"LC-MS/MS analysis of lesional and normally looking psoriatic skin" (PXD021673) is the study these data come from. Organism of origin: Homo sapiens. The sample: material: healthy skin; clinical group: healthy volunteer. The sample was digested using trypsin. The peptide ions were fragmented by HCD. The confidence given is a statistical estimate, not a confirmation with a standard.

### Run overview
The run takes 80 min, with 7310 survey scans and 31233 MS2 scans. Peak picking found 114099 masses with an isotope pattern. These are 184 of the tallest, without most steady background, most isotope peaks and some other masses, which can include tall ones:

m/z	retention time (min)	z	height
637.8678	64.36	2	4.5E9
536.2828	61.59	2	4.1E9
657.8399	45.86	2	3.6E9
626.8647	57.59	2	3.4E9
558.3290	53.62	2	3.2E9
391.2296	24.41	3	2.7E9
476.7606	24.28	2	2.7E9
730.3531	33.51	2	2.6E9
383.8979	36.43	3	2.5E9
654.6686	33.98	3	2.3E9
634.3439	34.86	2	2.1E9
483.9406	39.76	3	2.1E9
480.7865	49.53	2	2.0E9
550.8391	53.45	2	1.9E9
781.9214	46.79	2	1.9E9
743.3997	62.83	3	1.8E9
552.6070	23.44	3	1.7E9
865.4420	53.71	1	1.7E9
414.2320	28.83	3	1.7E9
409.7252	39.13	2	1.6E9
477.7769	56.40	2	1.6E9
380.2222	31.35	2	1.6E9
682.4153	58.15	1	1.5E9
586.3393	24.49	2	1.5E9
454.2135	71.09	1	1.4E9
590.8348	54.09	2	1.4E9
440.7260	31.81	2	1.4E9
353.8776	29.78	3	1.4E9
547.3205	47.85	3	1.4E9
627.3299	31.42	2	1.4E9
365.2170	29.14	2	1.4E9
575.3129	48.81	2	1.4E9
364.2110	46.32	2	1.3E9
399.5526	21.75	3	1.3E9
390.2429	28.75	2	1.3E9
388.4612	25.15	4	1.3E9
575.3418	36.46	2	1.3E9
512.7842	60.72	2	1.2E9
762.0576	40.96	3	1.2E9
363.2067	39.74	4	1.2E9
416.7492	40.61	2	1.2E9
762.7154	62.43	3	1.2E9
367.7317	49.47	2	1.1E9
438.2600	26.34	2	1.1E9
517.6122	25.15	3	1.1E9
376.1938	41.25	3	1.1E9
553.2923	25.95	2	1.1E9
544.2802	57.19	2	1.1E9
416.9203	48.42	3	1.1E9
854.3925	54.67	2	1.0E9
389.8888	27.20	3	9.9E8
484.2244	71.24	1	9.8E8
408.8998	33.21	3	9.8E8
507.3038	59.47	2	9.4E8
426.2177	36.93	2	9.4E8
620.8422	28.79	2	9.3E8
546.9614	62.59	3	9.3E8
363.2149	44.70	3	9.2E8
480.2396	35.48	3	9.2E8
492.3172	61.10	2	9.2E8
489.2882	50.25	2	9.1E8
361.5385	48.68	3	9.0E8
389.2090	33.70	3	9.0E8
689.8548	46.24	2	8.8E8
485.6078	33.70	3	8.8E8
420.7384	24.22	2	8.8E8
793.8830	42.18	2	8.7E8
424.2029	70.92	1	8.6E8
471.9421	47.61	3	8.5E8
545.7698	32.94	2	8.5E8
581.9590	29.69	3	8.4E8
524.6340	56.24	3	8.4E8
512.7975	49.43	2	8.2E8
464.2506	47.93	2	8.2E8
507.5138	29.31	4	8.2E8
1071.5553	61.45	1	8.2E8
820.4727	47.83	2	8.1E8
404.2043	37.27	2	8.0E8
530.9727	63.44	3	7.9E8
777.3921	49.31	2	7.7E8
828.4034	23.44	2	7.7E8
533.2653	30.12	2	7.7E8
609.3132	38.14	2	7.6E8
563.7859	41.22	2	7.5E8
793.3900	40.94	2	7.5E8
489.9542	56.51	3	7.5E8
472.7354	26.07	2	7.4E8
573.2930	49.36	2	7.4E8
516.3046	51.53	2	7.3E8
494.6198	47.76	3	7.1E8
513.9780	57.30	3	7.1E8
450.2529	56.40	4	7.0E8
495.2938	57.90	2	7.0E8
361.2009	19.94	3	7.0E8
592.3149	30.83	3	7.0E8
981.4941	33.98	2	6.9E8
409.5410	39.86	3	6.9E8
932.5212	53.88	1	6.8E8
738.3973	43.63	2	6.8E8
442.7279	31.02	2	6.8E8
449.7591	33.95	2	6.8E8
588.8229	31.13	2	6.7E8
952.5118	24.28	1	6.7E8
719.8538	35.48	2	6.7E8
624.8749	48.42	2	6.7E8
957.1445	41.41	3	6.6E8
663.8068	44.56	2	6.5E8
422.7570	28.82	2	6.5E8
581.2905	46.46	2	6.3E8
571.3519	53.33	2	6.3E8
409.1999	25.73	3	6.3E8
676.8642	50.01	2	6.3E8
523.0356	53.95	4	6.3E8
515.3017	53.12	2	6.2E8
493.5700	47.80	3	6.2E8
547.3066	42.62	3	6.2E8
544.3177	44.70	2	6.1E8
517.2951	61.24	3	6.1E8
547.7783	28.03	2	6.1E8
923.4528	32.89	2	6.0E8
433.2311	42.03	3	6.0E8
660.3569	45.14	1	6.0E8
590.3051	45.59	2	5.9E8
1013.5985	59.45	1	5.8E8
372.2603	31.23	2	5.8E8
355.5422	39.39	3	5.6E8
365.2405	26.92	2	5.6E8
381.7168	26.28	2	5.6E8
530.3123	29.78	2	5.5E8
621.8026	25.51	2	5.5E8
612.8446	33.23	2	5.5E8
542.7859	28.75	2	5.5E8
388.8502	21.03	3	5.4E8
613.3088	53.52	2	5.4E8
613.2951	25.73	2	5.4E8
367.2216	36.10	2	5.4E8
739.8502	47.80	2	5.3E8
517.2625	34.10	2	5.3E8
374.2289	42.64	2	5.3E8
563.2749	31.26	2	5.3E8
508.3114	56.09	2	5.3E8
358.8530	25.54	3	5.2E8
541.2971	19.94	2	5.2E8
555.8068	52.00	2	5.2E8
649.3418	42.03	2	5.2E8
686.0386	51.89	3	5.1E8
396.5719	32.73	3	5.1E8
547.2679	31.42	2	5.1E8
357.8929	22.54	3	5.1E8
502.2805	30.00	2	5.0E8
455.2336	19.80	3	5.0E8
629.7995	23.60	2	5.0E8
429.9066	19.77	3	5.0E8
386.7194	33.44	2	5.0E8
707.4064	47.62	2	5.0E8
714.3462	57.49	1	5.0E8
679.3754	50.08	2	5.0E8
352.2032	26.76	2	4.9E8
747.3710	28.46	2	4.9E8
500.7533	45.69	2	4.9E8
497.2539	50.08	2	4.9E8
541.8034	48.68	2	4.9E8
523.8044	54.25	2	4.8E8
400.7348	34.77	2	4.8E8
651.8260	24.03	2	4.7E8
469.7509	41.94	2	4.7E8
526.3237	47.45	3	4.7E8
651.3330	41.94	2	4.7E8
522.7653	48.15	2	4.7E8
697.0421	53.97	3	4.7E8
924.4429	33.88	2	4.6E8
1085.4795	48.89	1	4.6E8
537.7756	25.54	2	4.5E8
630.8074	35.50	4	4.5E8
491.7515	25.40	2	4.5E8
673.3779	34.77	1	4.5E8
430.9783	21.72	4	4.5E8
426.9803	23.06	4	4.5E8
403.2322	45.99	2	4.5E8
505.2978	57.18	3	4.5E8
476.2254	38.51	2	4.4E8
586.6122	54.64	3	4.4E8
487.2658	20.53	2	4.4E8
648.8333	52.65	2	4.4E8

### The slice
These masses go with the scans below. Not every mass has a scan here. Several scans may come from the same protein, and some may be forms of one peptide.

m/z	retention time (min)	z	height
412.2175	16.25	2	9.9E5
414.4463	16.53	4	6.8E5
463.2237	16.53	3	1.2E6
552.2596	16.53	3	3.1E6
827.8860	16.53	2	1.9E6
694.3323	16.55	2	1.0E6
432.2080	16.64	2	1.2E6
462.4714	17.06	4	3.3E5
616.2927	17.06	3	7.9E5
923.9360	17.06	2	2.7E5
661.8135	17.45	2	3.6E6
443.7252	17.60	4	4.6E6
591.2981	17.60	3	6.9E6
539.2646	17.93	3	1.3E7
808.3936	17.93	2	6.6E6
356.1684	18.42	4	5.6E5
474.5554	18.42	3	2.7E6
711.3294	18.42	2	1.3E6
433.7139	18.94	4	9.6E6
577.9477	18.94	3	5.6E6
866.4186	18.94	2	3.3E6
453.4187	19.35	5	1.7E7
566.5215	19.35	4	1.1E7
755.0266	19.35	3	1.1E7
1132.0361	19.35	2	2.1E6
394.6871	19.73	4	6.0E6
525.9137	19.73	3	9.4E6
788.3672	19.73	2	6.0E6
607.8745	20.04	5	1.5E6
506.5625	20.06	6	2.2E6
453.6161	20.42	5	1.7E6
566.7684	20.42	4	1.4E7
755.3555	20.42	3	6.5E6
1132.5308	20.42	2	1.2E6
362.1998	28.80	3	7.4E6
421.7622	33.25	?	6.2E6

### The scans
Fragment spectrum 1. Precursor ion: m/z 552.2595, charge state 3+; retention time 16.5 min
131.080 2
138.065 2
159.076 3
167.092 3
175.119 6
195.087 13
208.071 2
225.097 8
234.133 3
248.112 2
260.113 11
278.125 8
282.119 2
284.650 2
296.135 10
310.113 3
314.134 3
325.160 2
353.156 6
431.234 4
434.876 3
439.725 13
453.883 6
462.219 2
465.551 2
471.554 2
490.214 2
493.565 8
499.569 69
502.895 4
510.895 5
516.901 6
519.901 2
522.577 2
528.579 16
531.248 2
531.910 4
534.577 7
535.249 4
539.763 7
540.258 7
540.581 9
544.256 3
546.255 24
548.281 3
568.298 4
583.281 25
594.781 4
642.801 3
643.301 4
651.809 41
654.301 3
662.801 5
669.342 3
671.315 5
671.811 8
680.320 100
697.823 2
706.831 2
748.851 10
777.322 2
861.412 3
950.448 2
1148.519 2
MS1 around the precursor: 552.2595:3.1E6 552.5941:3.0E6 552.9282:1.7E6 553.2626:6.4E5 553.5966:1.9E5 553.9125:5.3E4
Peak assignments: [(175.119, "y1"), (548.281, "y5"), (439.725, "y8^2"), (539.763, "y10^2"), (583.281, "y11^2"), (651.809, "y12^2"), (680.320, "y13^2"), (453.883, "y13^3"), (748.851, "y14^2"), (499.569, "y14^3"), (528.579, "y15^3"), (159.076, "b2"), (296.135, "b3"), (353.156, "b4"), (490.214, "b5"), (777.322, "b8"), (531.248, "y5-17"), (861.412, "y8-17"), (1148.519, "y11-17"), (642.801, "y12-18^2"), (643.301, "y12-17^2"), (671.315, "y13-18^2"), (671.811, "y13-17^2"), (278.125, "b3-18"), (131.080, "a2"), (325.160, "a4"), (462.219, "a5"), (546.255, "p-18^3"), (167.092, "int. HG-28"), (195.087, "int. HG"), (225.097, "int. SH"), (282.119, "int. SHG")]
Possible peptides:
1) ASHGHSAESSRQSGTR [firm, 99%]

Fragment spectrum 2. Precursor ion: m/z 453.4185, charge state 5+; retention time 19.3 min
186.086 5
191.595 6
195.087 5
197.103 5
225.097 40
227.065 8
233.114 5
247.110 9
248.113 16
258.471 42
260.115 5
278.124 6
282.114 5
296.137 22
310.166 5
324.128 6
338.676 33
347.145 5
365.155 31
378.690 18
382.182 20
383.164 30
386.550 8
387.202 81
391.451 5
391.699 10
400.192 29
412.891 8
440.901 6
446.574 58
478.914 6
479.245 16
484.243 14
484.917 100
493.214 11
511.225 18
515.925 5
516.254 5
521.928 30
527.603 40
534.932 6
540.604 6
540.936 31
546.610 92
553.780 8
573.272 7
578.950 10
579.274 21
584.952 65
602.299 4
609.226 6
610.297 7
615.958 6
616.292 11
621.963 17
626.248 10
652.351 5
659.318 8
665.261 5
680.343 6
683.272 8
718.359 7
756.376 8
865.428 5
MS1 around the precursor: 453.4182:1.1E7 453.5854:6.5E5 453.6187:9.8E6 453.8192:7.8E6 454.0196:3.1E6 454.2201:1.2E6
Peak assignments: [(310.166, "y6^2"), (338.676, "y7^2"), (387.202, "y8^2"), (258.471, "y8^3"), (484.243, "y10^2"), (412.891, "y12^3"), (446.574, "y13^3"), (484.917, "y14^3"), (527.603, "y15^3"), (546.610, "y16^3"), (584.952, "y17^3"), (225.097, "b2"), (296.137, "b3"), (383.164, "b4"), (511.225, "b5"), (626.248, "b6"), (683.272, "b7"), (602.299, "y6-17"), (659.318, "y7-17"), (756.376, "y8-17"), (378.690, "y8-17^2"), (553.780, "y11-17^2"), (718.359, "y14-17^2"), (278.124, "b3-18"), (365.155, "b4-18"), (493.214, "b5-18"), (247.110, "b5-18^2"), (609.226, "b6-17"), (665.261, "b7-18"), (197.103, "a2"), (186.086, "int. GQ"), (195.087, "int. GH")]
Possible peptides:
1) HSASQDGQDTIRGHPGSSRGGR [firm, 99%]

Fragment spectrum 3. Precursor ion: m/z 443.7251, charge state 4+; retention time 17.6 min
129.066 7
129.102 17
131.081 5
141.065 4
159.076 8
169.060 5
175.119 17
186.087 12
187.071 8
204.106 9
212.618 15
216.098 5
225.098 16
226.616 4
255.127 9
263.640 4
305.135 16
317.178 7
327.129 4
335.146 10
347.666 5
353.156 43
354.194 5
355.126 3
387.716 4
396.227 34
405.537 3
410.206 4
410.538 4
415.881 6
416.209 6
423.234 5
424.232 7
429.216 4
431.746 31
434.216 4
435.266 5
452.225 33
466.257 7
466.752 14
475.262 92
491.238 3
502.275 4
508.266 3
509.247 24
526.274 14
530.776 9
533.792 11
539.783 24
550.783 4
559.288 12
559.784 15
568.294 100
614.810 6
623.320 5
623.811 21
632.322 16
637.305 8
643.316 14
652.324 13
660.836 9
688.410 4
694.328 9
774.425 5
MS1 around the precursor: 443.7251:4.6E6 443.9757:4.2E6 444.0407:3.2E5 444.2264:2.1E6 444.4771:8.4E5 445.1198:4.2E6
Peak assignments: [(175.119, "y1"), (396.227, "y7^2"), (431.746, "y8^2"), (475.262, "y9^2"), (317.178, "y9^3"), (539.783, "y10^2"), (568.294, "y11^2"), (632.322, "y12^2"), (660.836, "y13^2"), (225.098, "b2"), (353.156, "b3"), (452.225, "b4"), (226.616, "b4^2"), (509.247, "b5"), (255.127, "b5^2"), (637.305, "b6"), (694.328, "b7"), (347.666, "b7^2"), (502.275, "y4-17"), (774.425, "y7-17"), (387.716, "y7-17^2"), (423.234, "y8-17^2"), (466.257, "y9-18^2"), (466.752, "y9-17^2"), (530.776, "y10-18^2"), (559.288, "y11-18^2"), (559.784, "y11-17^2"), (623.320, "y12-18^2"), (623.811, "y12-17^2"), (652.324, "y13-17^2"), (335.146, "b3-18"), (434.216, "b4-18"), (491.238, "b5-18"), (424.232, "a4"), (129.066, "int. AG"), (131.081, "int. SA-28"), (141.065, "int. SA-18"), (159.076, "int. SA"), (169.060, "int. GE-18"), (186.087, "int. GQ"), (187.071, "int. GE"), (216.098, "int. SQ")]
Possible peptides:
1) HSQVGQGESAGSKTSRR [firm, 99%]

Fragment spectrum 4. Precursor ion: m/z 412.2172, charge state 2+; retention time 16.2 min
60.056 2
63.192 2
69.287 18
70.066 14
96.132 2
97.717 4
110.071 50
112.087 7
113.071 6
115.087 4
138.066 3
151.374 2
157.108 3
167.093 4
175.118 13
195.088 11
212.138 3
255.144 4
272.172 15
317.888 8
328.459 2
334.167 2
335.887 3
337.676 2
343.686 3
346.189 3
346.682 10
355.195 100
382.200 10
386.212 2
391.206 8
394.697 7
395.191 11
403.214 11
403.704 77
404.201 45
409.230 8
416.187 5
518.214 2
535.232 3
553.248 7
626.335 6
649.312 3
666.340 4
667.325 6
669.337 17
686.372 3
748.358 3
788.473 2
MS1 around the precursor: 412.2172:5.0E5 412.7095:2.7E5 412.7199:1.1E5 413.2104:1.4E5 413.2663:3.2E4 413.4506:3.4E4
Peak assignments: [(175.118, "y1"), (272.172, "y2"), (386.212, "y3"), (686.372, "y6"), (343.686, "y6^2"), (195.088, "b2"), (649.312, "b6"), (157.108, "y1-18"), (255.144, "y2-17"), (669.337, "y6-17"), (535.232, "b5-17"), (167.093, "a2"), (403.214, "p-18^2"), (403.704, "p-17^2"), (70.066, "immonium P"), (110.071, "immonium H"), (112.087, "immonium R-17")]
Possible peptides:
1) HGSRNPR [firm, 98%]

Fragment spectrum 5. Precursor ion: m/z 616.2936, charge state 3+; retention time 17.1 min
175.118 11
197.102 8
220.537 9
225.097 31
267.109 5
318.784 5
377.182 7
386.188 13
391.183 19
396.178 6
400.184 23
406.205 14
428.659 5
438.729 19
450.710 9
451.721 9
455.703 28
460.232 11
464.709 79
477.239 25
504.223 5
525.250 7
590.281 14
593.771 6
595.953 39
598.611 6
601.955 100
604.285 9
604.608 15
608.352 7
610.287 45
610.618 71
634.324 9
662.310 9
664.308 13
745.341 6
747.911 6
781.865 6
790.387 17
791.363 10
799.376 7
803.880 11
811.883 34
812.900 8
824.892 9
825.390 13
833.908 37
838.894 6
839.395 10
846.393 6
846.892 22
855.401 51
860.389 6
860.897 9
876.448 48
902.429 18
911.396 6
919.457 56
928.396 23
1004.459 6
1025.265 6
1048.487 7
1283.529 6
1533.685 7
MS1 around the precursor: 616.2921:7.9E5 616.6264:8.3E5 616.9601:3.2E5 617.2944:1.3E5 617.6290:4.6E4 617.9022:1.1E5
Peak assignments: [(175.118, "y1"), (406.205, "y4"), (477.239, "y5"), (634.324, "y6"), (919.457, "y9"), (460.232, "y9^2"), (1048.487, "y10"), (811.883, "y15^2"), (855.401, "y16^2"), (225.097, "b2"), (525.250, "b5"), (662.310, "b6"), (799.376, "b7"), (400.184, "b7^2"), (928.396, "b8"), (464.709, "b8^2"), (902.429, "y9-17"), (451.721, "y9-17^2"), (846.393, "y16-18^2"), (846.892, "y16-17^2"), (391.183, "b7-18^2"), (911.396, "b8-17"), (455.703, "b8-18^2"), (504.223, "b9-18^2"), (197.102, "a2"), (610.287, "p-18^3"), (610.618, "p-17^3"), (267.109, "int. HE")]
Possible peptides:
1) HSGSRHHEPSTR[+0.9840]AGSSR [good, 90%]

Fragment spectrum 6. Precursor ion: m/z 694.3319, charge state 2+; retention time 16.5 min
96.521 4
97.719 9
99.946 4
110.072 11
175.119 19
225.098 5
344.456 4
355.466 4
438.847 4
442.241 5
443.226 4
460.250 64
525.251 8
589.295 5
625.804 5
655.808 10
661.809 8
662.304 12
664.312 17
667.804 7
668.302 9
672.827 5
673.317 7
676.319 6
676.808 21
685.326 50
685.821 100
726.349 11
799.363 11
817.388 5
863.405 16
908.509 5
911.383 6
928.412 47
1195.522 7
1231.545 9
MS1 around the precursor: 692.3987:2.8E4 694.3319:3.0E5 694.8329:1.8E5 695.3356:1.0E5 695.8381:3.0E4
Compared with scan 5, the neutral mass is about 459.21 Da lighter. Shared peaks include that scan's b2, b5, b6, b7, b8 and y1. Shifted by that mass, divided by the ion's charge: scan 5's y9 to 460.250 (y4 here), y16^2 to 625.804 (y11^2 here).
Peak assignments: [(175.119, "y1"), (460.250, "y4"), (589.295, "y5"), (726.349, "y6"), (863.405, "y7"), (625.804, "y11^2"), (225.098, "b2"), (525.251, "b5"), (662.304, "b6"), (799.363, "b7"), (928.412, "b8"), (442.241, "y4-18"), (443.226, "y4-17"), (911.383, "b8-17"), (1195.522, "b11-18"), (685.326, "p-18^2"), (685.821, "p-17^2"), (110.072, "immonium H")]
Possible peptides:
1) HSGSRHHEPSTR [firm, 99%]

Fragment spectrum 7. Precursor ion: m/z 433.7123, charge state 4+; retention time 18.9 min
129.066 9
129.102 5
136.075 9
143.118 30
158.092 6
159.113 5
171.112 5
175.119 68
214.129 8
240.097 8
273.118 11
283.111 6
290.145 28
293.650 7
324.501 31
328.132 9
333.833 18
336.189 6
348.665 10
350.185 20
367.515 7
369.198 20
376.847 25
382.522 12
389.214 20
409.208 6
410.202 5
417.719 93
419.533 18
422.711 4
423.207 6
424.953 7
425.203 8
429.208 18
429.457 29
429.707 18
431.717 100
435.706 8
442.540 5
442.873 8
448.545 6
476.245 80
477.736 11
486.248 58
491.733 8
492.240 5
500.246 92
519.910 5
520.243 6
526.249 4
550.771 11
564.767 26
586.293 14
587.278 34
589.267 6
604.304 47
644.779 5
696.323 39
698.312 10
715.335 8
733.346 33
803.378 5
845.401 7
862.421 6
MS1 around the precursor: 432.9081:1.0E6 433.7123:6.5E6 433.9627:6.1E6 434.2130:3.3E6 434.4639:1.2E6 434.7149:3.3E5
Peak assignments: [(175.119, "y1"), (290.145, "y2"), (389.214, "y3"), (476.245, "y4"), (604.304, "y5"), (733.346, "y6"), (435.706, "y7^2"), (589.267, "y10^2"), (214.129, "b2"), (350.185, "b7^2"), (862.421, "b8"), (431.717, "b8^2"), (500.246, "b9^2"), (333.833, "b9^3"), (564.767, "b10^2"), (376.847, "b10^3"), (419.533, "b11^3"), (448.545, "b12^3"), (519.910, "b14^3"), (158.092, "y1-17"), (273.118, "y2-17"), (586.293, "y5-18"), (587.278, "y5-17"), (293.650, "y5-18^2"), (715.335, "y6-18"), (644.779, "y11-17^2"), (845.401, "b8-17"), (422.711, "b8-18^2"), (423.207, "b8-17^2"), (491.733, "b9-17^2"), (429.208, "p-18^4"), (429.457, "p-17^4"), (136.075, "immonium Y"), (429.707, "p-17^4 iso1"), (520.243, "b14^3 iso1")]
Possible peptides:
1) RGGRQGSYHEQSVDR [firm, 99%]

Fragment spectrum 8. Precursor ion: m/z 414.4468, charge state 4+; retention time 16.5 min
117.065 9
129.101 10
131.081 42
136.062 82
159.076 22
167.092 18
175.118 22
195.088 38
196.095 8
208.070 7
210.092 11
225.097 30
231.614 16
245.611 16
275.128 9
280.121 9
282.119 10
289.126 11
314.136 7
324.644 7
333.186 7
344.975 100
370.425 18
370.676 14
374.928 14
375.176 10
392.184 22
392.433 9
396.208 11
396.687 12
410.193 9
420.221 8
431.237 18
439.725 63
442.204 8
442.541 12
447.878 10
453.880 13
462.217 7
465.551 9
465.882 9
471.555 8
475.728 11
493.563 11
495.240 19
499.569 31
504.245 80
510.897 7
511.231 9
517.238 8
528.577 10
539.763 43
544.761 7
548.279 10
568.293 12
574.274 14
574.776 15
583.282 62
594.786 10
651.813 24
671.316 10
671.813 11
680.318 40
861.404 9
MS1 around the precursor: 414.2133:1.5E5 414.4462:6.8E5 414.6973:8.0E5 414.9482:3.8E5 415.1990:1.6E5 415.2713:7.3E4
Same neutral mass as scan 1, at another charge and at about the same time. Shared peaks include that scan's y8^2, y10^2, y11^2, y12^2, y13^2, y13^3, y14^3 and y15^3.
Peak assignments: [(175.118, "y1"), (333.186, "y3"), (420.221, "y4"), (548.279, "y5"), (396.208, "y7^2"), (439.725, "y8^2"), (504.245, "y9^2"), (539.763, "y10^2"), (583.282, "y11^2"), (651.813, "y12^2"), (680.318, "y13^2"), (453.880, "y13^3"), (499.569, "y14^3"), (374.928, "y14^4"), (528.577, "y15^3"), (396.687, "y15^4"), (159.076, "b2"), (245.611, "b5^2"), (289.126, "b6^2"), (324.644, "b7^2"), (861.404, "y8-17"), (495.240, "y9-18^2"), (574.274, "y11-18^2"), (574.776, "y11-17^2"), (671.316, "y13-18^2"), (671.813, "y13-17^2"), (280.121, "b6-18^2"), (131.081, "a2"), (410.193, "p-17^4"), (167.092, "int. HG-28"), (195.088, "int. HG"), (225.097, "int. SH"), (282.119, "int. SHG"), (375.176, "y14^4 iso1")]
Possible peptides:
1) ASHGHSAESSRQSGTR [firm, 99%]

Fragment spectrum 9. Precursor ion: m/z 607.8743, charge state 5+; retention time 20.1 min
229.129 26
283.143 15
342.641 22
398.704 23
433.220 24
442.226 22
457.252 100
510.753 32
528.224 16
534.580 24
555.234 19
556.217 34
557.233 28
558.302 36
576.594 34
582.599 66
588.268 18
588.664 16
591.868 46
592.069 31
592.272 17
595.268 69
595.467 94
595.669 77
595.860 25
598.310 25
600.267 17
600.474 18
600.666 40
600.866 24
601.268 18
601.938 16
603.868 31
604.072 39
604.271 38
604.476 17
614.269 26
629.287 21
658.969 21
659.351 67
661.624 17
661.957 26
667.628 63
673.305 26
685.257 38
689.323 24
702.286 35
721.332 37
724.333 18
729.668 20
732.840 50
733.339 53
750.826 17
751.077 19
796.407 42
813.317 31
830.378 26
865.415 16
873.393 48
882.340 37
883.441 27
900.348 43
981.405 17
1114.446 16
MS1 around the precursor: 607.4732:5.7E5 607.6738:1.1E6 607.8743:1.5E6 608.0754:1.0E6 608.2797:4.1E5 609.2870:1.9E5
Peak assignments: [(457.252, "y4"), (229.129, "y4^2"), (558.302, "y5"), (659.351, "y6"), (796.407, "y7"), (398.704, "y7^2"), (883.441, "y8"), (442.226, "y8^2"), (510.753, "y9^2"), (689.323, "y12^2"), (732.840, "y13^2"), (534.580, "y14^3"), (873.393, "y16^2"), (582.599, "y16^3"), (702.286, "b6"), (865.415, "y8-18"), (433.220, "y8-18^2"), (724.333, "y13-17^2"), (555.234, "b5-18"), (556.217, "b5-17"), (685.257, "b6-17"), (342.641, "b6-18^2"), (813.317, "b7-18"), (900.348, "b8-18"), (1114.446, "b10-18"), (603.868, "p-18^5"), (604.072, "p-17^5"), (604.271, "p-17^5 iso1"), (604.476, "p-17^5 iso2"), (733.339, "y13^2 iso1")]
Possible peptides:
1) QGSYHEQ[+0.9840]SVDRSGHSGYHHSHTTPQGR as its M+2 isotope [tentative, 50%]
2) Q[+0.9840]GSYHEQSVDRSGHSGYHHSHTTPQGR as its M+2 isotope [speculative, 25%]
3) QGSYHEQSVDRSGHSGYHHSHTTPQGR as its M+3 isotope [speculative, 15%]
Either deamidation, or the instrument picked a heavier isotope.

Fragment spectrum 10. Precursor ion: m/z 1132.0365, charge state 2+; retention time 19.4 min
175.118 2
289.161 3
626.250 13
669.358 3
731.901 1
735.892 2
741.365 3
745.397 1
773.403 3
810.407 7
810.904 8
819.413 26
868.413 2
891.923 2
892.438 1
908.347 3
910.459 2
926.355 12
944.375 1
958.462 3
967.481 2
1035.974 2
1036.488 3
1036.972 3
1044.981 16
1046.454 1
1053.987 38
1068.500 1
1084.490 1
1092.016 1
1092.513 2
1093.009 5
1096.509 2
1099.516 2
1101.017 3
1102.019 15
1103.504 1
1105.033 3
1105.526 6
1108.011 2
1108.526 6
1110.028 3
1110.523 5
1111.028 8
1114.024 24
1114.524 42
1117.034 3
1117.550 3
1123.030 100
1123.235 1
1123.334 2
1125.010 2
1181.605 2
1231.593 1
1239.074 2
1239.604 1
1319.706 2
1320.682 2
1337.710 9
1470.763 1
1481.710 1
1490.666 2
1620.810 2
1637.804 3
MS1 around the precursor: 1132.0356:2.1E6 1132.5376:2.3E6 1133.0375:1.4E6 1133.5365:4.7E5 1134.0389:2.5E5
Peak assignments: [(175.118, "y1"), (289.161, "y3"), (773.403, "y8"), (910.459, "y9"), (967.481, "y10"), (1337.710, "y13"), (669.358, "y13^2"), (1637.804, "y16"), (819.413, "y16^2"), (626.250, "b6"), (926.355, "b9"), (1490.666, "b14"), (1044.981, "b21^2"), (892.438, "y9-18"), (1319.706, "y13-18"), (1320.682, "y13-17"), (1620.810, "y16-17"), (810.407, "y16-18^2"), (810.904, "y16-17^2"), (868.413, "y17-17^2"), (908.347, "b9-18"), (1035.974, "b21-18^2"), (1123.030, "p-18^2")]
Possible peptides:
1) HSASQDGQDTIRGHPGSSRGGR [good, 90%]

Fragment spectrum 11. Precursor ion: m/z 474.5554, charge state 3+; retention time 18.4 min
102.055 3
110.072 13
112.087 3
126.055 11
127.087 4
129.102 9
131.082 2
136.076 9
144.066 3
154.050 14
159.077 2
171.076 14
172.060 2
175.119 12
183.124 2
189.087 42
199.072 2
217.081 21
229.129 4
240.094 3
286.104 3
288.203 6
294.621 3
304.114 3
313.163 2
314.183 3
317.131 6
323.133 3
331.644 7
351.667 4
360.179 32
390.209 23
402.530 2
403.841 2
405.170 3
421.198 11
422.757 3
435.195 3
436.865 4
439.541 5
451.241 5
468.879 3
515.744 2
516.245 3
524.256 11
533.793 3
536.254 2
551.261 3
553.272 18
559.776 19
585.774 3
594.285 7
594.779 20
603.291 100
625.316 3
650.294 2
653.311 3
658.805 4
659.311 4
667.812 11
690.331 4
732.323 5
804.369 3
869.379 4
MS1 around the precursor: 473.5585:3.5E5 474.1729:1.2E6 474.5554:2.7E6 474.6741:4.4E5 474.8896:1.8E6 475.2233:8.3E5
Peak assignments: [(175.119, "y1"), (390.209, "y4"), (553.272, "y5"), (690.331, "y6"), (804.369, "y7"), (524.256, "y9^2"), (559.776, "y10^2"), (603.291, "y11^2"), (402.530, "y11^3"), (667.812, "y12^2"), (217.081, "b2"), (304.114, "b3"), (732.323, "b7"), (869.379, "b8"), (435.195, "b8^2"), (229.129, "y2-17"), (515.744, "y9-17^2"), (551.261, "y10-17^2"), (594.285, "y11-18^2"), (594.779, "y11-17^2"), (658.805, "y12-18^2"), (199.072, "b2-18"), (286.104, "b3-18"), (189.087, "a2"), (468.879, "p-17^3"), (131.082, "int. SA-28"), (159.077, "int. SA"), (102.055, "immonium E"), (110.072, "immonium H"), (112.087, "immonium R-17"), (136.076, "immonium Y"), (659.311, "y12-18^2 iso1")]
Possible peptides:
1) SESASRNHYGSAR [firm, 99%]

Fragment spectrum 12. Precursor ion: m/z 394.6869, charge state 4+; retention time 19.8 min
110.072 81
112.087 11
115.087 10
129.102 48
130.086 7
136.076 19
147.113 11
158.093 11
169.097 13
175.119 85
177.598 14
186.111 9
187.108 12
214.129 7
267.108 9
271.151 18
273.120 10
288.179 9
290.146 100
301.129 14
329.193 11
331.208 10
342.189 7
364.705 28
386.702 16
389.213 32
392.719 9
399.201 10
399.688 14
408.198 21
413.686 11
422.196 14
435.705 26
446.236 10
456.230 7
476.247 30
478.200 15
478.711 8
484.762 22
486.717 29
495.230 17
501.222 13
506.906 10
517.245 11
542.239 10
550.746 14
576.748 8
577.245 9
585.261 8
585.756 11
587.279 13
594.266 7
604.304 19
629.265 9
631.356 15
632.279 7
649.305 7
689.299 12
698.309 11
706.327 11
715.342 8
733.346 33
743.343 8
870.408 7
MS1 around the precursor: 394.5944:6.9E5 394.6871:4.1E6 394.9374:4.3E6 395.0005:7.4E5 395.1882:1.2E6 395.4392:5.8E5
Compared with scan 7, the neutral mass is about 156.10 Da lighter. Recurring here: that scan's y1, y2, y3, y4, y5, y6 and y7^2. Moved by the same mass, divided by the ion's charge: scan 7's b8 to 706.327 (b7 here), b9^2 to 422.196 (b8^2 here), b10^2 to 486.717 (b9^2 here).
Peak assignments: [(175.119, "y1"), (290.146, "y2"), (389.213, "y3"), (476.247, "y4"), (604.304, "y5"), (733.346, "y6"), (870.408, "y7"), (435.705, "y7^2"), (506.906, "y13^3"), (271.151, "b3"), (456.230, "b5"), (706.327, "b7"), (422.196, "b8^2"), (486.717, "b9^2"), (550.746, "b10^2"), (594.266, "b11^2"), (158.093, "y1-17"), (273.120, "y2-17"), (587.279, "y5-17"), (715.342, "y6-18"), (689.299, "b7-17"), (413.686, "b8-17^2"), (478.200, "b9-17^2"), (542.239, "b10-17^2"), (585.261, "b11-18^2"), (585.756, "b11-17^2"), (169.097, "int. SV-18"), (187.108, "int. SV"), (214.129, "int. GR"), (267.108, "int. HE"), (301.129, "int. YH"), (342.189, "int. GRQ"), (110.072, "immonium H"), (112.087, "immonium R-17"), (136.076, "immonium Y")]
Possible peptides:
1) GGRQGSYHEQSVDR [firm, 99%]

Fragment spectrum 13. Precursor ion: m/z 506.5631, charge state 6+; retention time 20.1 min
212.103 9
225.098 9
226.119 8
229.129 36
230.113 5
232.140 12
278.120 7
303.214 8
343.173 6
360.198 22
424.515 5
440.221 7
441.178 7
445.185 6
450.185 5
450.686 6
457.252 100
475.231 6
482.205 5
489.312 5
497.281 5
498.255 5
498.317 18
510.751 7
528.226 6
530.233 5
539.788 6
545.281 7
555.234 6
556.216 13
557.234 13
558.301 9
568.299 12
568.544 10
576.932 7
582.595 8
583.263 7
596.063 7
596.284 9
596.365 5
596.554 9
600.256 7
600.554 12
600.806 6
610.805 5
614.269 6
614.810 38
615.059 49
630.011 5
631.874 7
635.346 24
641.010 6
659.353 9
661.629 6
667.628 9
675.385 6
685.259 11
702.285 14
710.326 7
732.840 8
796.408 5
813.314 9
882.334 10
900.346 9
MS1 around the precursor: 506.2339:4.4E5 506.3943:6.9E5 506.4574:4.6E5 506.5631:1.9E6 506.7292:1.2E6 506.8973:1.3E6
Peak assignments: [(232.140, "y2"), (360.198, "y3"), (457.252, "y4"), (229.129, "y4^2"), (558.301, "y5"), (659.353, "y6"), (796.408, "y7"), (510.751, "y9^2"), (732.840, "y13^2"), (582.595, "y16^3"), (702.285, "b6"), (343.173, "y3-17"), (440.221, "y4-17"), (555.234, "b5-18"), (556.216, "b5-17"), (278.120, "b5-18^2"), (685.259, "b6-17"), (813.314, "b7-17"), (900.346, "b8-17"), (450.185, "b8-18^2"), (557.234, "b10-18^2"), (225.098, "int. HS"), (226.119, "int. PQ"), (445.185, "int. GSYH"), (450.686, "b8-18^2 iso1")]
Possible peptides:
1) QGSYHEQSVDRSGHSGYHHSHTTPQGR as its M+2 isotope [tentative, 55%]
2) QGSYHEQ[+0.9840]SVDRSGHSGYHHSHTTPQGR as its M+1 isotope [speculative, 30%]
3) Q[+0.9840]GSYHEQSVDRSGHSGYHHSHTTPQGR as its M+1 isotope [speculative, 5%]
Either deamidation, or the instrument picked a heavier isotope.

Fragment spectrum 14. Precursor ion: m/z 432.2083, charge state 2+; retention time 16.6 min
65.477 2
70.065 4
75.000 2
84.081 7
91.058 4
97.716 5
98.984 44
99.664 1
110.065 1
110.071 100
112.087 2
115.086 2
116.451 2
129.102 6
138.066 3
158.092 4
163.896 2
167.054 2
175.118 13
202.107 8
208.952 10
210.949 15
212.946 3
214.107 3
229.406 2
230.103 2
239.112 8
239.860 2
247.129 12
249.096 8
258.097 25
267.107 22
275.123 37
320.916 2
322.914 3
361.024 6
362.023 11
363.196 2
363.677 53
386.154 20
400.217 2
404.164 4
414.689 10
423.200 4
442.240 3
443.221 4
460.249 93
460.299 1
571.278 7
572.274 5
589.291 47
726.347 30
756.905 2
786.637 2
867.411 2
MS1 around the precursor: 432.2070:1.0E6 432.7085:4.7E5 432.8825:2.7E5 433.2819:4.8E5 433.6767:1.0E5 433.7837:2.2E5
Relative to scan 6, the neutral mass is about 524.25 Da lighter. Shared peaks include scan 6's y1, y4, y5 and y6. Shifted by that mass, divided by the ion's charge: scan 6's b7 to 275.123 (b2 here), b8 to 404.164 (b3 here), y11^2 to 363.677 (y6^2 here).
Peak assignments: [(175.118, "y1"), (363.196, "y3"), (460.249, "y4"), (589.291, "y5"), (726.347, "y6"), (363.677, "y6^2"), (275.123, "b2"), (404.164, "b3"), (158.092, "y1-17"), (442.240, "y4-18"), (443.221, "y4-17"), (571.278, "y5-18"), (386.154, "b3-18"), (247.129, "a2"), (423.200, "p-18^2"), (239.112, "int. HE-28"), (249.096, "int. HE-18"), (267.107, "int. HE"), (70.065, "immonium P"), (110.071, "immonium H"), (112.087, "immonium R-17")]
Possible peptides:
1) HHEPSTR [firm, 99%]

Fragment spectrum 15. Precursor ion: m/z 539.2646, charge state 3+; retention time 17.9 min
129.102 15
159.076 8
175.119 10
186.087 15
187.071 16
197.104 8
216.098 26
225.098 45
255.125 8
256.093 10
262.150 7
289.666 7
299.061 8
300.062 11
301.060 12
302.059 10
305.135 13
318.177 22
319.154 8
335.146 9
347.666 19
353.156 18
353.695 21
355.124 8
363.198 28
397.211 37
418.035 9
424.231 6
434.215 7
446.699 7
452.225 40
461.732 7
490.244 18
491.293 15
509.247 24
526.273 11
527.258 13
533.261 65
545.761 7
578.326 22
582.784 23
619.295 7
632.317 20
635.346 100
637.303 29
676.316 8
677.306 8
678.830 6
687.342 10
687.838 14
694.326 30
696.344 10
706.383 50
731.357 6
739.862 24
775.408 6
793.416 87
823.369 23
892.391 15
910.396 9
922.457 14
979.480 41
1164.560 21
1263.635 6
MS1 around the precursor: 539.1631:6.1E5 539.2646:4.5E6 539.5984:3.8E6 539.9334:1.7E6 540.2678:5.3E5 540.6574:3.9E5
Against scan 3, the neutral mass is about 156.10 Da lighter. Recurring here: that scan's b3, b4, b5, b5^2, b6, b7, b7^2 and y1. Moved by the same mass, divided by the ion's charge: that scan's y7^2 to 318.177 (y6^2 here), y8^2 to 353.695 (y7^2 here), y9^2 to 397.211 (y8^2 here), y10^2 to 461.732 (y9^2 here), y11^2 to 490.244 (y10^2 here).
Peak assignments: [(175.119, "y1"), (262.150, "y2"), (363.198, "y3"), (491.293, "y4"), (578.326, "y5"), (289.666, "y5^2"), (635.346, "y6"), (318.177, "y6^2"), (706.383, "y7"), (353.695, "y7^2"), (793.416, "y8"), (397.211, "y8^2"), (922.457, "y9"), (461.732, "y9^2"), (979.480, "y10"), (490.244, "y10^2"), (1164.560, "y12"), (582.784, "y12^2"), (1263.635, "y13"), (632.317, "y13^2"), (696.344, "y14^2"), (739.862, "y15^2"), (225.098, "b2"), (353.156, "b3"), (452.225, "b4"), (509.247, "b5"), (255.125, "b5^2"), (637.303, "b6"), (319.154, "b6^2"), (694.326, "b7"), (347.666, "b7^2"), (823.369, "b8"), (910.396, "b9"), (775.408, "y8-18"), (545.761, "y11-17^2"), (687.342, "y14-18^2"), (687.838, "y14-17^2"), (335.146, "b3-18"), (434.215, "b4-18"), (619.295, "b6-18"), (676.316, "b7-18"), (677.306, "b7-17"), (892.391, "b9-18"), (446.699, "b9-18^2"), (197.104, "a2"), (424.231, "a4"), (533.261, "p-18^3"), (159.076, "int. SA"), (186.087, "int. GQ"), (187.071, "int. GE"), (216.098, "int. SQ")]
Possible peptides:
1) HSQVGQGESAGSKTSR [firm, 99%]

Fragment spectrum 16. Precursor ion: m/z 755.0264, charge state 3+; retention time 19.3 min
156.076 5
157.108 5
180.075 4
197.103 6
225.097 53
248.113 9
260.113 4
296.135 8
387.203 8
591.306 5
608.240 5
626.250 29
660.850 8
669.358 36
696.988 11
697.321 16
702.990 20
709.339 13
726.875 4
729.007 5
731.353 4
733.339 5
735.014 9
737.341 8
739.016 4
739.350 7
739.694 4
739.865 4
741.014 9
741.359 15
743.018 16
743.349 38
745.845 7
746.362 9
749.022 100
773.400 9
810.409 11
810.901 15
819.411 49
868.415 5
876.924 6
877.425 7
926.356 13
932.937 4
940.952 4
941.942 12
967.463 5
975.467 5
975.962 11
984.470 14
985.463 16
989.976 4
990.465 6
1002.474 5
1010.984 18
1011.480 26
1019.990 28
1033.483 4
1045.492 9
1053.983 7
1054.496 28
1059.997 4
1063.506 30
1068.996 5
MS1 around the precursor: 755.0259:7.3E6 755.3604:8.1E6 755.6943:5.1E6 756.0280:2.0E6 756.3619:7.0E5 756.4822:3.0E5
Same neutral mass as scan 10, at another charge and at about the same time. The peaks in common include scan 10's b6, b9, y8, y13^2 and y16^2.
Peak assignments: [(773.400, "y8"), (387.203, "y8^2"), (669.358, "y13^2"), (726.875, "y14^2"), (819.411, "y16^2"), (876.924, "y17^2"), (940.952, "y18^2"), (984.470, "y19^2"), (1019.990, "y20^2"), (1063.506, "y21^2"), (709.339, "y21^3"), (225.097, "b2"), (296.135, "b3"), (626.250, "b6"), (926.356, "b9"), (157.108, "y1-18"), (660.850, "y13-17^2"), (810.409, "y16-18^2"), (810.901, "y16-17^2"), (868.415, "y17-17^2"), (975.467, "y19-18^2"), (975.962, "y19-17^2"), (1010.984, "y20-18^2"), (1011.480, "y20-17^2"), (1054.496, "y21-18^2"), (608.240, "b6-18"), (197.103, "a2"), (749.022, "p-18^3"), (877.425, "y17^2 iso1")]
Possible peptides:
1) HSASQDGQDTIRGHPGSSRGGR [good, 90%]

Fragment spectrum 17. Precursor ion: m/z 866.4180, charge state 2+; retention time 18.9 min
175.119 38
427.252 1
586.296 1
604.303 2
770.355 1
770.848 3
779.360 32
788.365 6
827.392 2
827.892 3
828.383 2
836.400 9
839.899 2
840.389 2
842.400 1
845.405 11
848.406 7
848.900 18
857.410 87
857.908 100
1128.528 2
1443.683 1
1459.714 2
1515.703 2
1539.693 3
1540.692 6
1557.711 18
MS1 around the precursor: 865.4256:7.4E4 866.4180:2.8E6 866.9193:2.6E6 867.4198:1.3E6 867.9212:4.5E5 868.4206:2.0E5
Compared with scan 12, this peptide measures about 156.10 Da heavier. The peaks in common include scan 12's y1 and y5. Moved by the same mass: scan 12's b3 to 427.252 (b4 here).
Peak assignments: [(175.119, "y1"), (604.303, "y5"), (788.365, "y14^2"), (427.252, "b4"), (1128.528, "b10"), (1557.711, "b14"), (779.360, "b14^2"), (586.296, "y5-18"), (845.405, "b8-17"), (1539.693, "b14-18"), (1540.692, "b14-17"), (770.355, "b14-18^2"), (770.848, "b14-17^2"), (857.410, "p-18^2"), (857.908, "p-17^2")]
Possible peptides:
1) RGGRQGSYHEQSVDR [good, 90%]

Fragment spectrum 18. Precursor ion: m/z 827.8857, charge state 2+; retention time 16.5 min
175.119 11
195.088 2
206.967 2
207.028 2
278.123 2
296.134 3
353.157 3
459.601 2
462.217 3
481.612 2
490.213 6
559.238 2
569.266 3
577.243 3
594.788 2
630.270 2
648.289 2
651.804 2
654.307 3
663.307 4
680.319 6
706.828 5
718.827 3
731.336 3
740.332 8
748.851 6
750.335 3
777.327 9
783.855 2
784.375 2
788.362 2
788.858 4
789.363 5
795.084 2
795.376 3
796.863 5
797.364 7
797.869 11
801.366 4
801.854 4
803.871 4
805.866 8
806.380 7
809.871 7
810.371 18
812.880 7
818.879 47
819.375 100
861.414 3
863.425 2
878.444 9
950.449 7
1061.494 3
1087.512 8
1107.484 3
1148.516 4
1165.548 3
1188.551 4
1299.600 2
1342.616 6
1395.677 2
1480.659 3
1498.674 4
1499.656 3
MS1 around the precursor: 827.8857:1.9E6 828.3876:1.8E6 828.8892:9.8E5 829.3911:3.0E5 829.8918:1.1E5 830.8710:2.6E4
The same neutral mass as scan 1, at another charge and at about the same time. Recurring here: that scan's b3, b4, b5, b8, y1, y12^2, y13^2 and y14^2.
Peak assignments: [(175.119, "y1"), (878.444, "y8"), (1165.548, "y11"), (651.804, "y12^2"), (680.319, "y13^2"), (748.851, "y14^2"), (296.134, "b3"), (353.157, "b4"), (490.213, "b5"), (577.243, "b6"), (648.289, "b7"), (777.327, "b8"), (1107.484, "b11"), (1480.659, "b15"), (861.414, "y8-17"), (1061.494, "y10-17"), (1148.516, "y11-17"), (1342.616, "y13-17"), (740.332, "y14-17^2"), (783.855, "y15-17^2"), (278.123, "b3-18"), (559.238, "b6-18"), (630.270, "b7-18"), (462.217, "a5"), (818.879, "p-18^2"), (819.375, "p-17^2"), (195.088, "int. HG")]
Possible peptides:
1) ASHGHSAESSRQSGTR [firm, 99%]

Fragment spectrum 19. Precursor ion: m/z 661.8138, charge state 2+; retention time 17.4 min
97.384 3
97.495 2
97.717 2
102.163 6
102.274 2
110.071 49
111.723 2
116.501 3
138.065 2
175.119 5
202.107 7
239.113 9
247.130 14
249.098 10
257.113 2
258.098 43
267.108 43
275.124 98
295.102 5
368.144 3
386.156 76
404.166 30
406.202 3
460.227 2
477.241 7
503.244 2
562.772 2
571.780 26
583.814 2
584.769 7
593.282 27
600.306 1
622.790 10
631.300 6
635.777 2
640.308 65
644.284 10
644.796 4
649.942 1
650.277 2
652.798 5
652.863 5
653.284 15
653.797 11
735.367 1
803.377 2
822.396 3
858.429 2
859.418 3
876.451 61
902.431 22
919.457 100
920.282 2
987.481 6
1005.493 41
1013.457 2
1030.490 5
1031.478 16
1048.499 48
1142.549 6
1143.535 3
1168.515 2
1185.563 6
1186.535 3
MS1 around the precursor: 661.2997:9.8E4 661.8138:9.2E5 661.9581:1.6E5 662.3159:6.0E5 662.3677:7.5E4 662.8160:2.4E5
Relative to scan 5, the neutral mass is about 524.25 Da lighter. Shared peaks include scan 5's y1, y4, y5, y9, y9^2 and y10. Shifted by that mass, divided by the ion's charge: that scan's b7 to 275.124 (b2 here), y16^2 to 593.282 (y11^2 here).
Peak assignments: [(175.119, "y1"), (406.202, "y4"), (477.241, "y5"), (735.367, "y7"), (822.396, "y8"), (919.457, "y9"), (460.227, "y9^2"), (1048.499, "y10"), (1185.563, "y11"), (593.282, "y11^2"), (275.124, "b2"), (404.166, "b3"), (902.431, "y9-17"), (1030.490, "y10-18"), (1031.478, "y10-17"), (584.769, "y11-17^2"), (257.113, "b2-18"), (386.156, "b3-18"), (247.130, "a2"), (239.113, "int. HE-28"), (249.098, "int. HE-18"), (267.108, "int. HE"), (110.071, "immonium H")]
Possible peptides:
1) HHEPSTR[+0.9840]AGSSR [fair, 75%]

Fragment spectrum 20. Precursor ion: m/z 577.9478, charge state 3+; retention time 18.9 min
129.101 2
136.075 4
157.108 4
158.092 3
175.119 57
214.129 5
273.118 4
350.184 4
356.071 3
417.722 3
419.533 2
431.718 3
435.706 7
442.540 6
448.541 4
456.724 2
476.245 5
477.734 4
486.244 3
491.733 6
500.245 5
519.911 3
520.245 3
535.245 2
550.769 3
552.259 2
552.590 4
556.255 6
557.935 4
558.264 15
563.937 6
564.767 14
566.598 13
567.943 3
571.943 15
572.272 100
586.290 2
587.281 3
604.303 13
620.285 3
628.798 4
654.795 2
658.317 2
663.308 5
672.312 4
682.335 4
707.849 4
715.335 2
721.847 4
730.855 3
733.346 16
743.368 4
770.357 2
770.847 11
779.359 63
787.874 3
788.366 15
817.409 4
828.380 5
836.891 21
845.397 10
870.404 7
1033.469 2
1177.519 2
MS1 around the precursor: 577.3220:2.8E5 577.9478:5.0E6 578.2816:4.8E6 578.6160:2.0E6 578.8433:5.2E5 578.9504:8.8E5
Same neutral mass as scan 17, at another charge and at about the same time. Recurring here: scan 17's b14^2, y1, y5 and y14^2.
Peak assignments: [(175.119, "y1"), (476.245, "y4"), (604.303, "y5"), (733.346, "y6"), (870.404, "y7"), (435.706, "y7^2"), (1033.469, "y8"), (1177.519, "y10"), (788.366, "y14^2"), (214.129, "b2"), (350.184, "b7^2"), (431.718, "b8^2"), (500.245, "b9^2"), (564.767, "b10^2"), (628.798, "b11^2"), (672.312, "b12^2"), (721.847, "b13^2"), (779.359, "b14^2"), (157.108, "y1-18"), (158.092, "y1-17"), (273.118, "y2-17"), (586.290, "y5-18"), (587.281, "y5-17"), (715.335, "y6-18"), (682.335, "b7-17"), (845.397, "b8-17"), (491.733, "b9-17^2"), (556.255, "b10-17^2"), (620.285, "b11-17^2"), (663.308, "b12-18^2"), (770.357, "b14-18^2"), (770.847, "b14-17^2"), (571.943, "p-18^3"), (572.272, "p-17^3"), (136.075, "immonium Y")]
Possible peptides:
1) RGGRQGSYHEQSVDR [firm, 99%]

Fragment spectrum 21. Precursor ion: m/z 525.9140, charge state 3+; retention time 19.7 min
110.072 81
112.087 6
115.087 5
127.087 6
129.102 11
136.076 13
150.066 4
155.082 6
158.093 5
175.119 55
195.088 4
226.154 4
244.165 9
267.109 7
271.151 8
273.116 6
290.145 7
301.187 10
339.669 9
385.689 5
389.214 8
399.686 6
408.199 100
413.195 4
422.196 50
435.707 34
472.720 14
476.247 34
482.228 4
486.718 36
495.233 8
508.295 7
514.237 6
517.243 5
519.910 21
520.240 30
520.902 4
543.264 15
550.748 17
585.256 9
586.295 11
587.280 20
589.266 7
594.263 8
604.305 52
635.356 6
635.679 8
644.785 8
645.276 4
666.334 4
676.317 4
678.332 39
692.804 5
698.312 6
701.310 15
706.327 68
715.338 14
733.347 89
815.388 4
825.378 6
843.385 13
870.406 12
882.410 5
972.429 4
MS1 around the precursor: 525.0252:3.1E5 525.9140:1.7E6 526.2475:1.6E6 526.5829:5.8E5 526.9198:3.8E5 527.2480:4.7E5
Same neutral mass as scan 12, in a different charge state and at about the same time. The peaks in common include scan 12's y1, y2, y3, y4, y5, y6, y7 and y7^2.
Peak assignments: [(175.119, "y1"), (290.145, "y2"), (389.214, "y3"), (476.247, "y4"), (604.305, "y5"), (733.347, "y6"), (870.406, "y7"), (435.707, "y7^2"), (517.243, "y8^2"), (589.266, "y10^2"), (271.151, "b3"), (543.264, "b6"), (706.327, "b7"), (843.385, "b8"), (422.196, "b8^2"), (972.429, "b9"), (486.718, "b9^2"), (550.748, "b10^2"), (594.263, "b11^2"), (701.310, "b13^2"), (158.093, "y1-17"), (273.116, "y2-17"), (586.295, "y5-18"), (587.280, "y5-17"), (715.338, "y6-18"), (644.785, "y11-17^2"), (825.378, "b8-18"), (413.195, "b8-18^2"), (585.256, "b11-18^2"), (692.804, "b13-17^2"), (678.332, "a7"), (815.388, "a8"), (519.910, "p-18^3"), (520.240, "p-17^3"), (267.109, "int. HE"), (110.072, "immonium H"), (112.087, "immonium R-17"), (136.076, "immonium Y")]
Possible peptides:
1) GGRQGSYHEQSVDR [firm, 99%]

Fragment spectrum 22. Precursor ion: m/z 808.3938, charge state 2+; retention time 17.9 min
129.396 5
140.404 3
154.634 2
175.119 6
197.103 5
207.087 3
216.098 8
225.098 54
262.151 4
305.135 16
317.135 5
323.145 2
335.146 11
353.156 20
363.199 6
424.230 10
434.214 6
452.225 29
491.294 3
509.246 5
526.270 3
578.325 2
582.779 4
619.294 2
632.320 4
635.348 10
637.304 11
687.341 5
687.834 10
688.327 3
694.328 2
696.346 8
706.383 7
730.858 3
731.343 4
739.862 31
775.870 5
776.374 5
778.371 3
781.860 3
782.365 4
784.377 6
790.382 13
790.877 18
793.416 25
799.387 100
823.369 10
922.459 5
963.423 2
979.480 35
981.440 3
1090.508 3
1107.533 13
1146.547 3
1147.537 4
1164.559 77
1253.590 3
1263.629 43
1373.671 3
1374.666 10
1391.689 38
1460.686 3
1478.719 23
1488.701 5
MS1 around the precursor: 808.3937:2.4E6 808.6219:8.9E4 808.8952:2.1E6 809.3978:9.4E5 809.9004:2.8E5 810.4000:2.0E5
Same neutral mass as scan 15, in a different charge state and at about the same time. Recurring here: scan 15's y9, y10, y12, y12^2, y13, y13^2, y14^2 and y15^2.
Peak assignments: [(175.119, "y1"), (262.151, "y2"), (363.199, "y3"), (491.294, "y4"), (578.325, "y5"), (635.348, "y6"), (706.383, "y7"), (793.416, "y8"), (922.459, "y9"), (979.480, "y10"), (1107.533, "y11"), (1164.559, "y12"), (582.779, "y12^2"), (1263.629, "y13"), (632.320, "y13^2"), (1391.689, "y14"), (696.346, "y14^2"), (1478.719, "y15"), (739.862, "y15^2"), (225.098, "b2"), (353.156, "b3"), (452.225, "b4"), (509.246, "b5"), (637.304, "b6"), (694.328, "b7"), (823.369, "b8"), (981.440, "b10"), (1253.590, "b13"), (1090.508, "y11-17"), (1146.547, "y12-18"), (1147.537, "y12-17"), (1373.671, "y14-18"), (1374.666, "y14-17"), (687.341, "y14-18^2"), (687.834, "y14-17^2"), (730.858, "y15-18^2"), (731.343, "y15-17^2"), (207.087, "b2-18"), (335.146, "b3-18"), (434.214, "b4-18"), (619.294, "b6-18"), (963.423, "b10-18"), (197.103, "a2"), (424.230, "a4"), (799.387, "p-18^2"), (216.098, "int. SQ")]
Possible peptides:
1) HSQVGQGESAGSKTSR [firm, 99%]

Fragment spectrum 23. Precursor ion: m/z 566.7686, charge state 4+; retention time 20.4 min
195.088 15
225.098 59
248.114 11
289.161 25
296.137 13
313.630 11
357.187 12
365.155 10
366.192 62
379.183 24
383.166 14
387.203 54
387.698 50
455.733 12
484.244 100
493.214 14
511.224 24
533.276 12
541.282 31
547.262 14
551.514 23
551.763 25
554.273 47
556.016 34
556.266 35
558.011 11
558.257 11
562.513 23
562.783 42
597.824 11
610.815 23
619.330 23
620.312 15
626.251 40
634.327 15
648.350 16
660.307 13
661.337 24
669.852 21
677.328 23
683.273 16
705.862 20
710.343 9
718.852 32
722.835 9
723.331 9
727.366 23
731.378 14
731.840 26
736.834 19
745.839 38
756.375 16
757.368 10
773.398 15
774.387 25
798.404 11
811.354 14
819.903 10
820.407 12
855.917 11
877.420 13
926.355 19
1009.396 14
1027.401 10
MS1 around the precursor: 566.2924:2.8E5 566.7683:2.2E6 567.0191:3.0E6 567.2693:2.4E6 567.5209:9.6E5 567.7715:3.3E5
Against scan 10, the neutral mass is about 0.99 Da heavier. Recurring here: scan 10's b6, b9 and y3. Shifted by that mass, divided by the ion's charge: that scan's y8 to 774.387, y13^2 to 669.852, y16^2 to 819.903.
Peak assignments: [(289.161, "y3"), (533.276, "y5"), (620.312, "y6"), (677.328, "y7"), (774.387, "y8"), (387.698, "y8^2"), (562.783, "y11^2"), (619.330, "y12^2"), (669.852, "y13^2"), (727.366, "y14^2"), (819.903, "y16^2"), (877.420, "y17^2"), (225.098, "b2"), (296.137, "b3"), (383.166, "b4"), (511.224, "b5"), (626.251, "b6"), (313.630, "b6^2"), (683.273, "b7"), (926.355, "b9"), (1027.401, "b10"), (745.839, "b14^2"), (660.307, "y7-17"), (756.375, "y8-18"), (757.368, "y8-17"), (379.183, "y8-17^2"), (554.273, "y11-17^2"), (610.815, "y12-17^2"), (661.337, "y13-17^2"), (718.852, "y14-17^2"), (365.155, "b4-18"), (493.214, "b5-18"), (1009.396, "b10-18"), (736.834, "b14-18^2"), (562.513, "p-17^4"), (195.088, "int. GH"), (820.407, "y16^2 iso1")]
Possible peptides:
1) HSASQDGQDTIRGHPGSSR[+0.9840]GGR [good, 85%]

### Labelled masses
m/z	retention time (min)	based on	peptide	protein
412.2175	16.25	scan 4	HGSRNPR	FLG
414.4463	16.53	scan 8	ASHGHSAESSRQSGTR	FLG
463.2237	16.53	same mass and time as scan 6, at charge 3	HSGSRHHEPSTR	FLG
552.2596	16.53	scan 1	ASHGHSAESSRQSGTR	FLG
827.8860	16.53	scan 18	ASHGHSAESSRQSGTR	FLG
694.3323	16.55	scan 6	HSGSRHHEPSTR	FLG
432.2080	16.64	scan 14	HHEPSTR	FLG
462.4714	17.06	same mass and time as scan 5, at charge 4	HSGSRHHEPSTR[+0.9840]AGSSR	FLG
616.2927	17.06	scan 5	HSGSRHHEPSTR[+0.9840]AGSSR	FLG
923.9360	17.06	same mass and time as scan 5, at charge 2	HSGSRHHEPSTR[+0.9840]AGSSR	FLG
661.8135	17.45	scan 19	HHEPSTR[+0.9840]AGSSR (uncertain)	FLG, if the peptide is right
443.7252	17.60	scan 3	HSQVGQGESAGSKTSRR	FLG
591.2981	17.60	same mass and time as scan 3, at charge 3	HSQVGQGESAGSKTSRR	FLG
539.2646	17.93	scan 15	HSQVGQGESAGSKTSR	FLG
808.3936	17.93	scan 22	HSQVGQGESAGSKTSR	FLG
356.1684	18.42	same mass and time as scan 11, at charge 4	SESASRNHYGSAR	FLG
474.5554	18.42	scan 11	SESASRNHYGSAR	FLG
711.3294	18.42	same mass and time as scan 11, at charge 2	SESASRNHYGSAR	FLG
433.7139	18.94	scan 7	RGGRQGSYHEQSVDR	FLG
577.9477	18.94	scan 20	RGGRQGSYHEQSVDR	FLG
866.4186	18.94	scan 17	RGGRQGSYHEQSVDR	FLG
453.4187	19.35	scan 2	HSASQDGQDTIRGHPGSSRGGR	FLG
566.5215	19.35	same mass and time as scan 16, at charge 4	HSASQDGQDTIRGHPGSSRGGR	FLG
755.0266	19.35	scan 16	HSASQDGQDTIRGHPGSSRGGR	FLG
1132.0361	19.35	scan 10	HSASQDGQDTIRGHPGSSRGGR	FLG
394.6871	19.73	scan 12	GGRQGSYHEQSVDR	FLG
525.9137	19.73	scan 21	GGRQGSYHEQSVDR	FLG
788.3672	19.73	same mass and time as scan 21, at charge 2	GGRQGSYHEQSVDR	FLG
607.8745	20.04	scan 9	QGSYHEQ[+0.9840]SVDRSGHSGYHHSHTTPQGR as its M+2 isotope (uncertain)	FLG
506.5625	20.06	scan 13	QGSYHEQSVDRSGHSGYHHSHTTPQGR as its M+2 isotope (uncertain)	FLG
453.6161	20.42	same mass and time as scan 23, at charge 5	HSASQDGQDTIRGHPGSSR[+0.9840]GGR	FLG
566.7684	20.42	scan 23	HSASQDGQDTIRGHPGSSR[+0.9840]GGR	FLG
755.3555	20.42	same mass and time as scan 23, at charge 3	HSASQDGQDTIRGHPGSSR[+0.9840]GGR	FLG
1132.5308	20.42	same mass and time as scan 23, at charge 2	HSASQDGQDTIRGHPGSSR[+0.9840]GGR	FLG
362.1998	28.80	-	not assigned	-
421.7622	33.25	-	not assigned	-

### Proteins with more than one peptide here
- Scans 1, 2, 3, 4, 5, 6, 7, 8, 9, 10, 11, 12, 13, 14, 15, 16, 17, 18, 20, 21, 22 and 23: 12 peptides of Filaggrin (FLG, P20930). These scans cover residues 1479-1527, 1556-1589, 1611-1623, 1628-1634 and 1641-1656 of its 4061 residues. Scan 19 may belong here too.